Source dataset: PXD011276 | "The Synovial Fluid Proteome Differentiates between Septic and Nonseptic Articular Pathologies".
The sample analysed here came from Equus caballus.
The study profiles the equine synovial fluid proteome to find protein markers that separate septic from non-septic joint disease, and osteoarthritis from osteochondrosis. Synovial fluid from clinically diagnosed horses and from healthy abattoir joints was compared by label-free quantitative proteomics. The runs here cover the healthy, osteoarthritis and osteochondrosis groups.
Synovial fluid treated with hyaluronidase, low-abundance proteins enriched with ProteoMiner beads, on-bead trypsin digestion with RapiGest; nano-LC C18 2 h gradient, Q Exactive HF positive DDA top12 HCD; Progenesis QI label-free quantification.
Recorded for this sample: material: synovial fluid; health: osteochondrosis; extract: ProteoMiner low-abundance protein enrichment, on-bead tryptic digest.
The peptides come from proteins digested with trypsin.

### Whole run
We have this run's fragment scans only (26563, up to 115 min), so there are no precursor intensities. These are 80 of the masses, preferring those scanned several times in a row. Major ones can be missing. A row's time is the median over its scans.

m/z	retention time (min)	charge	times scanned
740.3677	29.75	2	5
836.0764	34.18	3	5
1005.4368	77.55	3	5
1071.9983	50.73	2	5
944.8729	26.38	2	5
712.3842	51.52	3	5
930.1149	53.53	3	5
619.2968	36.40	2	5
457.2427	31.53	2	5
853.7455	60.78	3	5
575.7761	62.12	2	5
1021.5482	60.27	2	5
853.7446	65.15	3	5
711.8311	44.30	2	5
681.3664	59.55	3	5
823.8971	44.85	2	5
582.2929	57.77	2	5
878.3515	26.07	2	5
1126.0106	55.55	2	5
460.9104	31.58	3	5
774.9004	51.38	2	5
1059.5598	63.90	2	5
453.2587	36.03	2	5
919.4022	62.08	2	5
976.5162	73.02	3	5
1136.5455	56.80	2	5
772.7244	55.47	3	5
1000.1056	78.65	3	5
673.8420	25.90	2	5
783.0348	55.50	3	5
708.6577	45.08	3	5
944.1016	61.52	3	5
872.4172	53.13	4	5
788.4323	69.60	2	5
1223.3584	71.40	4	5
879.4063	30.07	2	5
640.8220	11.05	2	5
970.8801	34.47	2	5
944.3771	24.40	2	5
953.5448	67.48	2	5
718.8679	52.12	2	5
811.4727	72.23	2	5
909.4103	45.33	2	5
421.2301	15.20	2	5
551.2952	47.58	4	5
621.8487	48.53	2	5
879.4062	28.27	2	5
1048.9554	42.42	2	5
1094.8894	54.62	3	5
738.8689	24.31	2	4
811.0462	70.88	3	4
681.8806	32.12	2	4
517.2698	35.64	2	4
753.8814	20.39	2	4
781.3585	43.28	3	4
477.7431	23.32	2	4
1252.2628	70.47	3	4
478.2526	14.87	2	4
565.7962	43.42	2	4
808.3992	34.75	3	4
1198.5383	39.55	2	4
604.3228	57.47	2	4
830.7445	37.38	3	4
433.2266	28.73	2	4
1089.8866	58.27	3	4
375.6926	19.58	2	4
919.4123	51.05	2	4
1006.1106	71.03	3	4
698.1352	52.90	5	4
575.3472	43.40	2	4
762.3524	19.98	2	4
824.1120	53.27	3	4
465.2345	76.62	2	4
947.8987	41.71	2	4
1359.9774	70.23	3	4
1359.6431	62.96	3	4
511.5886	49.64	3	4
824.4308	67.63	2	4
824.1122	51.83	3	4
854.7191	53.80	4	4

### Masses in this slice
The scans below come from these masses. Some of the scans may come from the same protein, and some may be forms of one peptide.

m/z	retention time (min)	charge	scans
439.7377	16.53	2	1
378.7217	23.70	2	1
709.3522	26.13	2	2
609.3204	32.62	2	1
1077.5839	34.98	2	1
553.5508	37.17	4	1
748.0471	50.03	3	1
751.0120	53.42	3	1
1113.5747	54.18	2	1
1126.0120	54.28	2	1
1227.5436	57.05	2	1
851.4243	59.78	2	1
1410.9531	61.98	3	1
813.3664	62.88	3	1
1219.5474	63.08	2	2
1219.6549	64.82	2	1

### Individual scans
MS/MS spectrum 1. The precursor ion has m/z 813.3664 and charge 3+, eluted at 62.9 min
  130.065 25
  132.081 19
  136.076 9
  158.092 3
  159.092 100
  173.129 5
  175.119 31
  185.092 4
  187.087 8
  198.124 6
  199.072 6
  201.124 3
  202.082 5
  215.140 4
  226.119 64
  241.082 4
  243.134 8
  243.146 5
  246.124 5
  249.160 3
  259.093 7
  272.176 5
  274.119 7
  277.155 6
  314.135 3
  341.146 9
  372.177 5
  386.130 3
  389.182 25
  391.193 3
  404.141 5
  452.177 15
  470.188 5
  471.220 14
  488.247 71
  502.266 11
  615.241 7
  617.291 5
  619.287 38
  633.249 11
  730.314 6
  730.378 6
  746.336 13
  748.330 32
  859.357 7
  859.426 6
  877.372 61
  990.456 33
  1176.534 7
Top candidate: EDPQYLLDSNSWIEEMPSER (0.99)
Matched peaks: 136.076 Y immonium, 158.092 y_1-NH3, 159.092 W immonium, 175.119 y_1, 185.092 int PS, 198.124 int PQ-CO, 202.082 int SN, 215.140 int IE-CO, 226.119 int PQ, 241.082 int EE-H2O, 243.134 int IE, 246.124 int SW-CO, 249.160 int YL-CO, 259.093 int EE, 274.119 int SW, 277.155 int YL, 314.135 a_3, 341.146 int DPQ, 372.177 int IEE, 389.182 int PQY, 391.193 y_3, 404.141 int DSNS, 452.177 b_4-H2O, 470.188 b_4, 471.220 y_4-NH3, 488.247 y_4, 502.266 int PQYL, 615.241 b_5-H2O, 619.287 y_5, 633.249 b_5, 730.314 y_6-H2O, 730.378 int PQYLLD, 746.336 b_6, 748.330 y_6, 859.357 y_7-H2O, 859.426 b_7, 877.372 y_7, 990.456 y_8, 1176.534 y_9

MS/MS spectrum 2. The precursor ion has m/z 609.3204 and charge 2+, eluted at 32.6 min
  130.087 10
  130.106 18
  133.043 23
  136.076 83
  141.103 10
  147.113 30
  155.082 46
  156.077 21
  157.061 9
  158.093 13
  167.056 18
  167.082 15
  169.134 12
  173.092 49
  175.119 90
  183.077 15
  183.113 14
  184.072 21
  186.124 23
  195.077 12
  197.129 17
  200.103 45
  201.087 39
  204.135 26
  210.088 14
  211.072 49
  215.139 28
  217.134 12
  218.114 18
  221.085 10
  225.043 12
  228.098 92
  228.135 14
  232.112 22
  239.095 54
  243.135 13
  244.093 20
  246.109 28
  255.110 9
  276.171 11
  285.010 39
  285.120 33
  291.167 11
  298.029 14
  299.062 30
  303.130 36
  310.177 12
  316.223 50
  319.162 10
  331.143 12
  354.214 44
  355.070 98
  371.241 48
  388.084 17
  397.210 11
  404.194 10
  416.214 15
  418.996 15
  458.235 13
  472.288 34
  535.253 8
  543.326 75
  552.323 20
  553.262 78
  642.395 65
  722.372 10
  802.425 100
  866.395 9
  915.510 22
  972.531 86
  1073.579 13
Top candidate: [Carbamidomethyl]-STGLC[Carbamidomethyl]VATPVR (0.90)
Matched peaks: 133.043 C(cam) immonium, 158.093 y_1-NH3, 175.119 y_1, 218.114 a_2, 228.098 b_2-H2O, 246.109 b_2, 285.120 b_3-H2O, 303.130 b_3, 331.143 int GLC[Carbamidomethyl], 354.214 y_3-NH3, 371.241 y_3, 416.214 b_4, 472.288 y_4, 543.326 y_5, 642.395 y_6, 802.425 y_7, 915.510 y_8, 972.531 y_9, 1073.579 y_10

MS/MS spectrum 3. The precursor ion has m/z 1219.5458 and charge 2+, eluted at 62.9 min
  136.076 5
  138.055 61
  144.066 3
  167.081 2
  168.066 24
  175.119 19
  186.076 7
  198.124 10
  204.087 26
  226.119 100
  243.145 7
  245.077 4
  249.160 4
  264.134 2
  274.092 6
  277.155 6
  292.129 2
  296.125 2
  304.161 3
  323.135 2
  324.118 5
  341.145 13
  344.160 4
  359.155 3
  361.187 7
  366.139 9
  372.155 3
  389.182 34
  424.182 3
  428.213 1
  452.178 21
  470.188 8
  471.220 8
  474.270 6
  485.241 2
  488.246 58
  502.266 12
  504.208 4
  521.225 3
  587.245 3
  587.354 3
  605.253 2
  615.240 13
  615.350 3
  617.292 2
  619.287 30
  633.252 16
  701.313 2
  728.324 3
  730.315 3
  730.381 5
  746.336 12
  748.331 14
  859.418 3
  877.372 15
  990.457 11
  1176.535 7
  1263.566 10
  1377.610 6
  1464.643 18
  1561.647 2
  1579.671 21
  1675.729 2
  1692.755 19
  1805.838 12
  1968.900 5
The same neutral mass as scan 1, in a different charge state and at about the same time. The peaks in common include scan 1's b_7, y_1, y_4, y_5, y_6, y_7, y_8 and y_9.
Top candidate: EDPQYLLDSNSWIEEMPSER (0.99)
Matched peaks: 136.076 Y immonium, 175.119 y_1, 198.124 int PQ-CO, 226.119 int PQ, 245.077 b_2, 249.160 int YL-CO, 264.134 int QY-CO, 277.155 int YL, 292.129 int QY, 304.161 y_2, 324.118 b_3-H2O, 341.145 int DPQ, 389.182 int PQY, 452.178 b_4-H2O, 470.188 b_4, 471.220 y_4-NH3, 488.246 y_4, 502.266 int PQYL, 504.208 int DPQY, 605.253 a_5, 615.240 b_5-H2O, 615.350 int PQYLL, 619.287 y_5, 633.252 b_5, 728.324 b_6-H2O, 730.315 y_6-H2O, 730.381 int PQYLLD, 746.336 b_6, 748.331 y_6, 859.418 b_7, 877.372 y_7, 990.457 y_8, 1176.535 y_9, 1263.566 y_10, 1377.610 y_11, 1464.643 y_12, 1561.647 y_13-H2O, 1579.671 y_13, 1675.729 y_14-NH3, 1692.755 y_14, 1805.838 y_15, 1968.900 y_16

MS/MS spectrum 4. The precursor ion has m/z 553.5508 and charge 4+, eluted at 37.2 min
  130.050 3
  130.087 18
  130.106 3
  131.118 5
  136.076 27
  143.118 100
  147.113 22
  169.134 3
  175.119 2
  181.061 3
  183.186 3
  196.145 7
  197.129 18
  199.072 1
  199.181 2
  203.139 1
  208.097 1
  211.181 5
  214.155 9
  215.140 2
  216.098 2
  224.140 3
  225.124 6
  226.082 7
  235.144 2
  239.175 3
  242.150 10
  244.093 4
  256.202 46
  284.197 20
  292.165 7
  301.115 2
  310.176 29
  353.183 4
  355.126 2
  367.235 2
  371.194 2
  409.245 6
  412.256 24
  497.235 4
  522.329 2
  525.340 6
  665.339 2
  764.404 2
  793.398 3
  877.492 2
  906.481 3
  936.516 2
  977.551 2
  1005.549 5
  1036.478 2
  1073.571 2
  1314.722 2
Top candidate: [Carbamidomethyl]-ILQIENEGAIHREEIVYK (0.75)
Matched peaks: 130.087 y_1-NH3, 136.076 Y immonium, 143.118 a_1, 147.113 y_1, 214.155 int LQ-CO, 216.098 int EN-CO, 226.082 int EN-H2O, 242.150 int LQ, 244.093 int EN, 256.202 a_2, 284.197 b_2, 292.165 y_2-H2O, 301.115 int NEG, 310.176 y_2, 353.183 int QIE-H2O, 371.194 int QIE, 409.245 y_3, 412.256 b_3, 522.329 y_4, 525.340 b_4, 936.516 y_7, 1073.571 y_8, 1314.722 y_11

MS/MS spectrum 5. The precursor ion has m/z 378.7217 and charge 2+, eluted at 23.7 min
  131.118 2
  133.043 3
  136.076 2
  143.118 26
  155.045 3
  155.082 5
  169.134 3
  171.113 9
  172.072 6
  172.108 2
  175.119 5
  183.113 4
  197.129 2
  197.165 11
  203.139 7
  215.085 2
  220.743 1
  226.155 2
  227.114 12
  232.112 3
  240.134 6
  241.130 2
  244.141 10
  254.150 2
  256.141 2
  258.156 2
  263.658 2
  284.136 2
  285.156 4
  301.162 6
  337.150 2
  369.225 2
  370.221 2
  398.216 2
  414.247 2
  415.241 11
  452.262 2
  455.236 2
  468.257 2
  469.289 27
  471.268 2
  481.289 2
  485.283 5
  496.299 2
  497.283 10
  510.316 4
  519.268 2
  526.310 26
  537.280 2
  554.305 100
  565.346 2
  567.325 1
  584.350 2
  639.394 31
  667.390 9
Top candidate: SRGPVGLA (0.99)
Matched peaks: 143.118 int GL-CO, 155.082 int GP, 169.134 int PV-CO, 171.113 int GL, 197.129 int PV, 203.139 y_2, 227.114 b_2-NH3, 244.141 b_2, 254.150 int GPV, 284.136 b_3-NH3, 301.162 b_3, 370.221 a_4, 398.216 b_4, 469.289 a_5, 497.283 b_5, 526.310 a_6, 537.280 b_6-NH3, 554.305 b_6, 639.394 a_7, 667.390 b_7

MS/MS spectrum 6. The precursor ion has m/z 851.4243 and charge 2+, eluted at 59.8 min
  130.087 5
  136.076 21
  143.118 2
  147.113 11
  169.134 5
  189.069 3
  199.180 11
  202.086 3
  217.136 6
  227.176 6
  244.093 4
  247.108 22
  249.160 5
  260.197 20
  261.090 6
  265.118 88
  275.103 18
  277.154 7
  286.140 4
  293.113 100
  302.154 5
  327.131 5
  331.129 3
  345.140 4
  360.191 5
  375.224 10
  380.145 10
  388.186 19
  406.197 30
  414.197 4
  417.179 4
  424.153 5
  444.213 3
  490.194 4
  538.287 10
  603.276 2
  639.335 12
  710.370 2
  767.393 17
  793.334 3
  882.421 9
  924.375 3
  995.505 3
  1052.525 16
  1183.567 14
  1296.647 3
Top candidate: EYLIMGLDGATYDLK (0.99)
Matched peaks: 130.087 y_1-NH3, 136.076 Y immonium, 147.113 y_1, 189.069 int MG, 199.180 int LI-CO, 227.176 int LI, 244.093 int DGA, 249.160 int YL-CO, 260.197 y_2, 265.118 a_2, 275.103 b_2-H2O, 277.154 int YL, 286.140 int GLD, 293.113 b_2, 302.154 int IMG, 345.140 int DGAT, 375.224 y_3, 380.145 int TYD, 388.186 b_3-H2O, 406.197 b_3, 417.179 int MGLD, 538.287 y_4, 639.335 y_5, 710.370 y_6, 767.393 y_7, 882.421 y_8, 995.505 y_9, 1052.525 y_10, 1183.567 y_11, 1296.647 y_12

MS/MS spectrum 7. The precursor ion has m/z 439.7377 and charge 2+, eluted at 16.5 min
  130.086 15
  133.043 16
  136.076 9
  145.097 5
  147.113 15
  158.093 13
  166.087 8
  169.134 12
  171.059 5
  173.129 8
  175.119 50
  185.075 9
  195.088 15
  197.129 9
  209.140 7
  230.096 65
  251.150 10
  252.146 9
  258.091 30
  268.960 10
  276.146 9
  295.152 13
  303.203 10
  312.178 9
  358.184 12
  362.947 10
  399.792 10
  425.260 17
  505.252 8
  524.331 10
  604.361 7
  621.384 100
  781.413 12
Top candidate: PC[Carbamidomethyl]PVIHR (0.99)
Matched peaks: 133.043 C(cam) immonium, 158.093 y_1-NH3, 169.134 int PV-CO, 175.119 y_1, 197.129 int PV, 230.096 a_2, 251.150 int IH, 258.091 b_2, 295.152 y_2-NH3, 312.178 y_2, 425.260 y_3, 524.331 y_4, 604.361 y_5-NH3, 621.384 y_5, 781.413 y_6

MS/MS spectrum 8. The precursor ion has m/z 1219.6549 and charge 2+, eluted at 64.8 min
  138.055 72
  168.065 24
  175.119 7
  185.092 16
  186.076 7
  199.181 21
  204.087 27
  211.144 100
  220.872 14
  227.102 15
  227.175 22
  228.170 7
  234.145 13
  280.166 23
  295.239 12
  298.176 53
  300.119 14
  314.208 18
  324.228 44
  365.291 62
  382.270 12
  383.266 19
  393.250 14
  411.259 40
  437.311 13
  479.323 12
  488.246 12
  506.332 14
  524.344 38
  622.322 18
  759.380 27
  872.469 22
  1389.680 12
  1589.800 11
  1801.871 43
Top candidate: LLSPLLPDSLTTWEIHGMSLSK (0.99)
Matched peaks: 199.181 a_2, 227.175 b_2, 234.145 y_2, 280.166 int LSP-H2O, 298.176 int LSP, 300.119 int PDS, 314.208 b_3, 324.228 int PLL, 383.266 a_4, 393.250 b_4-H2O, 411.259 b_4, 506.332 b_5-H2O, 524.344 b_5, 622.322 y_6, 759.380 y_7, 872.469 y_8, 1389.680 y_12, 1589.800 y_14, 1801.871 y_16

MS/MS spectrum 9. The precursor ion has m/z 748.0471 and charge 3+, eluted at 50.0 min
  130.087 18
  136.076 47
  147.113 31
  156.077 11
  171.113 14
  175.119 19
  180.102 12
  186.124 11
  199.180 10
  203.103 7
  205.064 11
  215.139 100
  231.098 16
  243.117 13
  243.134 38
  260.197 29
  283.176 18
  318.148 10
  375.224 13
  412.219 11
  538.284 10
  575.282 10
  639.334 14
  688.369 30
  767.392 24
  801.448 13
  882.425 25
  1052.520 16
Compared with scan 6, this peptide measures about 540.29 Da heavier. Shared peaks include scan 6's y_1, y_2, y_3, y_4, y_5, y_7, y_8 and y_10.
Top candidate: LEPGKEYLIM[Oxidation]GLDGATYDLK (0.90)
Matched peaks: 130.087 y_1-NH3, 136.076 Y immonium, 147.113 y_1, 171.113 int GL, 186.124 int GK, 205.064 int M[Oxidation]G, 215.139 a_2, 243.134 b_2, 260.197 y_2, 283.176 int PGK, 318.148 int IM[Oxidation]G, 375.224 y_3, 412.219 int EPGK, 538.284 y_4, 575.282 int PGKEY, 639.334 y_5, 688.369 int PGKEYL, 767.392 y_7, 882.425 y_8, 1052.520 y_10

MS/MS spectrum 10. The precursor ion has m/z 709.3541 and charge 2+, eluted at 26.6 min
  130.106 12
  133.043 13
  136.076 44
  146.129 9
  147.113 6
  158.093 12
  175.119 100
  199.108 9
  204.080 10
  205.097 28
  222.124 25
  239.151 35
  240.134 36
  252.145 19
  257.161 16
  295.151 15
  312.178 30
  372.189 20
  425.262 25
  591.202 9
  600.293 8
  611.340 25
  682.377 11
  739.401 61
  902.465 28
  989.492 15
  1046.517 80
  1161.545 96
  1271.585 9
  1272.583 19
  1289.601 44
Top candidate: KQDGSYGAWLHR (0.99)
Matched peaks: 136.076 Y immonium, 158.093 y_1-NH3, 175.119 y_1, 239.151 b_2-H2O, 240.134 b_2-NH3, 257.161 b_2, 295.151 y_2-NH3, 312.178 y_2, 372.189 b_3, 425.262 y_3, 611.340 y_4, 682.377 y_5, 739.401 y_6, 902.465 y_7, 989.492 y_8, 1046.517 y_9, 1161.545 y_10, 1271.585 y_11-H2O, 1272.583 y_11-NH3, 1289.601 y_11

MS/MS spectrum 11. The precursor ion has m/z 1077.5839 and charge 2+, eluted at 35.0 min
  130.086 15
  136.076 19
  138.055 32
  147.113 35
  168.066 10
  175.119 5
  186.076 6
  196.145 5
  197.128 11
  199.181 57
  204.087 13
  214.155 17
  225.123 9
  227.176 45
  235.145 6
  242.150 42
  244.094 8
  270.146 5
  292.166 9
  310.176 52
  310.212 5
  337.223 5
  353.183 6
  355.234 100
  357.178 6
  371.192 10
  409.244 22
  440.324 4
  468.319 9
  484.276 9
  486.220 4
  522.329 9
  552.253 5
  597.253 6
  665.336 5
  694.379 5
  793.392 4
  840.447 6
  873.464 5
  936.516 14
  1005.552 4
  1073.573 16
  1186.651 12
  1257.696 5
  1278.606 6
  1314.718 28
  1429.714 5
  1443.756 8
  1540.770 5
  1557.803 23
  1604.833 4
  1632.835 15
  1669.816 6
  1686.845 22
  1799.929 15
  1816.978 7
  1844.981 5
Top candidate: ILQIENEGAIHREEIVYK (0.99)
Matched peaks: 130.086 y_1-NH3, 136.076 Y immonium, 147.113 y_1, 199.181 a_2, 214.155 int LQ-CO, 227.176 b_2, 242.150 int LQ, 244.094 int EN, 292.166 y_2-H2O, 310.176 y_2, 337.223 b_3-H2O, 353.183 int QIE-H2O, 355.234 b_3, 357.178 int IEN, 371.192 int QIE, 409.244 y_3, 440.324 a_4, 468.319 b_4, 484.276 int LQIE, 486.220 int IENE, 522.329 y_4, 552.253 int HREE, 694.379 b_6-NH3, 840.447 b_7, 873.464 b_15++, 936.516 y_7, 1073.573 y_8, 1186.651 y_9, 1257.696 y_10, 1314.718 y_11, 1443.756 y_12, 1540.770 y_13-NH3, 1557.803 y_13, 1604.833 a_14, 1632.835 b_14, 1669.816 y_14-NH3, 1686.845 y_14, 1799.929 y_15, 1844.981 b_16

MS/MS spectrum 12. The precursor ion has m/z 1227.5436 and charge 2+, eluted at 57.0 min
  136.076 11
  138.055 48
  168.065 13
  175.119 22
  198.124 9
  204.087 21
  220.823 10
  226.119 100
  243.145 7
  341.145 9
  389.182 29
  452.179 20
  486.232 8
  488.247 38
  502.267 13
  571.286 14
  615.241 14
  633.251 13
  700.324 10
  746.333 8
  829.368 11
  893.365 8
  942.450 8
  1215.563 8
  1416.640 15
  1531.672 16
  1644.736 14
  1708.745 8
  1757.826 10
Relative to scan 1, this peptide measures about 16.00 Da heavier. Shared peaks include scan 1's b_5, b_6, y_1 and y_4. Shifted by that mass: that scan's y_7 to 893.365.
Top candidate: EDPQYLLDSNSWIEEM[Oxidation]PSER (0.90)
Matched peaks: 136.076 Y immonium, 175.119 y_1, 341.145 int DPQ, 389.182 int PQY, 452.179 b_4-H2O, 488.247 y_4, 502.267 int PQYL, 571.286 y_5-CH4SO, 615.241 b_5-H2O, 633.251 b_5, 700.324 y_6-CH4SO, 746.333 b_6, 829.368 y_7-CH4SO, 893.365 y_7, 942.450 y_8-CH4SO, 1215.563 y_10-CH4SO, 1416.640 y_12-CH4SO, 1531.672 y_13-CH4SO, 1708.745 y_14, 1757.826 y_15-CH4SO

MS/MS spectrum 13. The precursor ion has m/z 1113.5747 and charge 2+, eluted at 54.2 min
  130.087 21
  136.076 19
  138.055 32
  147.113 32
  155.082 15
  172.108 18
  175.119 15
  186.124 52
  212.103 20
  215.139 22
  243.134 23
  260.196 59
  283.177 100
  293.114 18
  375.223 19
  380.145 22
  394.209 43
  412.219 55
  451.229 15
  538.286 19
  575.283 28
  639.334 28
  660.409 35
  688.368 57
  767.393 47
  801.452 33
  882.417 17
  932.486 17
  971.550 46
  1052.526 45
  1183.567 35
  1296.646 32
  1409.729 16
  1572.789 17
Compared with scan 9, the neutral mass is about 15.98 Da lighter. The peaks in common include scan 9's y_1, y_2, y_3, y_4, y_5, y_7, y_8 and y_10.
Top candidate: LEPGKEYLIMGLDGATYDLK (0.99)
Matched peaks: 130.087 y_1-NH3, 136.076 Y immonium, 147.113 y_1, 155.082 int PG, 186.124 int GK, 215.139 a_2, 243.134 b_2, 260.196 y_2, 283.177 int PGK, 293.114 int EY, 375.223 y_3, 380.145 int TYD, 412.219 int EPGK, 538.286 y_4, 575.283 int PGKEY, 639.334 y_5, 688.368 int PGKEYL, 767.393 y_7, 882.417 y_8, 1052.526 y_10, 1183.567 y_11, 1296.646 y_12, 1409.729 y_13, 1572.789 y_14

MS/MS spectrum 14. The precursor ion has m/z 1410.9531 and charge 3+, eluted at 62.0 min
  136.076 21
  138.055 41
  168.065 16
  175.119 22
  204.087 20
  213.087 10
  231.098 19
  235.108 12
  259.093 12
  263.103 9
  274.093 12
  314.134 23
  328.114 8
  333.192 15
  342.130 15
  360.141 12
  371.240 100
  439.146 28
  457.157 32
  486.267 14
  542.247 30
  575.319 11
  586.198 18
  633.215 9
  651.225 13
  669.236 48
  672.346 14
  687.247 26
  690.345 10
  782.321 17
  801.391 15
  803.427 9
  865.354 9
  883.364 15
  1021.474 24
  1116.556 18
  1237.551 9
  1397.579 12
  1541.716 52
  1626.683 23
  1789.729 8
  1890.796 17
Top candidate: no confident match

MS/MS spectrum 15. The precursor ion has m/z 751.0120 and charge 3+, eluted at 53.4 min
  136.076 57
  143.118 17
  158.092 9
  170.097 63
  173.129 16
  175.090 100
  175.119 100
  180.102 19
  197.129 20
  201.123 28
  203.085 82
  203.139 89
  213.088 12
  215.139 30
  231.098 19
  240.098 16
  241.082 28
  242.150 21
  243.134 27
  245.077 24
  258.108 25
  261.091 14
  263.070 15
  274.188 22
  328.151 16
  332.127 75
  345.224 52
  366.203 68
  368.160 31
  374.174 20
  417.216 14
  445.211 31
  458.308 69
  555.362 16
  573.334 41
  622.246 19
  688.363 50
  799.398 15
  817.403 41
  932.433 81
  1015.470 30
Top candidate: AMELLQEEDLM[Oxidation]DEDDIAVR (0.99)
Matched peaks: 158.092 y_1-NH3, 175.090 a_2, 175.119 y_1, 203.085 b_2, 215.139 int EL-CO, 240.098 int QE-H2O, 242.150 int LQ, 243.134 int EL, 245.077 int ED, 258.108 int QE, 261.091 int ME, 263.070 int M[Oxidation]D, 274.188 y_2, 332.127 b_3, 345.224 y_3, 374.174 int MEL, 417.216 a_4, 445.211 b_4, 458.308 y_4, 573.334 y_5, 688.363 y_6, 799.398 y_7-H2O, 817.403 y_7, 932.433 y_8, 1015.470 y_9-CH4SO

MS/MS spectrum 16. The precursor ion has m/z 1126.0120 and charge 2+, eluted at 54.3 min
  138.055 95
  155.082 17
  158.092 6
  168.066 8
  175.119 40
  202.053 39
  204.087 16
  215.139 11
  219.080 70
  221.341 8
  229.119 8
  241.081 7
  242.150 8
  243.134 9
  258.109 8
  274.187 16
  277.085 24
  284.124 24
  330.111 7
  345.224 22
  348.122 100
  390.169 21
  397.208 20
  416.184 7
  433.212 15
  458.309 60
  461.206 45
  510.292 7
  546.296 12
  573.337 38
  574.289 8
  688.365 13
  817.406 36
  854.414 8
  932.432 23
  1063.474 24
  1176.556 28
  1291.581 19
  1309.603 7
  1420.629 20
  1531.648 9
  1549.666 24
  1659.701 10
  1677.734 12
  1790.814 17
Same neutral mass as scan 15, in a different charge state. A modification may sit on another residue here, which would move the fragments between the two sites. Shared peaks include scan 15's y_1, y_2, y_3, y_4, y_5, y_6, y_7 and y_8.
Top candidate: AM[Oxidation]ELLQEEDLMDEDDIAVR (0.99)
Matched peaks: 155.082 b_2-CH4SO, 158.092 y_1-NH3, 175.119 y_1, 215.139 int EL-CO, 219.080 b_2, 229.119 int DL, 242.150 int LQ, 243.134 int EL, 258.109 int QE, 274.187 y_2, 277.085 int M[Oxidation]E, 284.124 b_3-CH4SO, 330.111 b_3-H2O, 345.224 y_3, 348.122 b_3, 390.169 int M[Oxidation]EL, 397.208 b_4-CH4SO, 433.212 a_4, 458.309 y_4, 461.206 b_4, 510.292 b_5-CH4SO, 546.296 a_5, 573.337 y_5, 574.289 b_5, 688.365 y_6, 817.406 y_7, 932.432 y_8, 1063.474 y_9, 1176.556 y_10, 1291.581 y_11, 1420.629 y_12, 1531.648 y_13-H2O, 1549.666 y_13, 1677.734 y_14, 1790.814 y_15

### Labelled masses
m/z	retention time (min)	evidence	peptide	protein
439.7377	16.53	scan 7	PC[Carbamidomethyl]PVIHR	C4a anaphylatoxin (A0A9L0R7H5)
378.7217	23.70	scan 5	SRGPVGLA	C4a anaphylatoxin (A0A9L0R7H5)
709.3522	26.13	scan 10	KQDGSYGAWLHR	C4a anaphylatoxin (A0A9L0R7H5)
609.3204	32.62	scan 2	[Carbamidomethyl]-STGLC[Carbamidomethyl]VATPVR	C4a anaphylatoxin (A0A9L0R7H5)
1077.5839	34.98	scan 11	ILQIENEGAIHREEIVYK	C4a anaphylatoxin (A0A9L0R7H5)
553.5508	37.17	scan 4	[Carbamidomethyl]-ILQIENEGAIHREEIVYK (uncertain)	C4a anaphylatoxin (A0A9L0R7H5), if the peptide is right
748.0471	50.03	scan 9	LEPGKEYLIM[Oxidation]GLDGATYDLK	C4a anaphylatoxin (A0A9L0R7H5)
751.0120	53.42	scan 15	AMELLQEEDLM[Oxidation]DEDDIAVR	C4a anaphylatoxin (A0A9L0R7H5)
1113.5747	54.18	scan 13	LEPGKEYLIMGLDGATYDLK	C4a anaphylatoxin (A0A9L0R7H5)
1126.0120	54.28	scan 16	AM[Oxidation]ELLQEEDLMDEDDIAVR	C4a anaphylatoxin (A0A9L0R7H5)
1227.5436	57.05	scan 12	EDPQYLLDSNSWIEEM[Oxidation]PSER	C4a anaphylatoxin (A0A9L0R7H5)
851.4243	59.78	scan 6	EYLIMGLDGATYDLK	C4a anaphylatoxin (A0A9L0R7H5)
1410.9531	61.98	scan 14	unassigned	-
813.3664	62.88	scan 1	EDPQYLLDSNSWIEEMPSER	C4a anaphylatoxin (A0A9L0R7H5)
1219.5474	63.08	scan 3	EDPQYLLDSNSWIEEMPSER	C4a anaphylatoxin (A0A9L0R7H5)
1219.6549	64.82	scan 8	LLSPLLPDSLTTWEIHGMSLSK	C4a anaphylatoxin (A0A9L0R7H5)

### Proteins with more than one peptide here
- Scans 1, 2, 3, 5, 6, 7, 8, 9, 10, 11, 12, 13, 15 and 16: 10 peptides of C4a anaphylatoxin (LOC100059239, A0A9L0R7H5). These scans cover residues 748-755, 757-775, 794-826, 930-947, 1061-1072, 1120-1126 and 1677-1716 of its 1744 residues. Scan 4 may belong here too.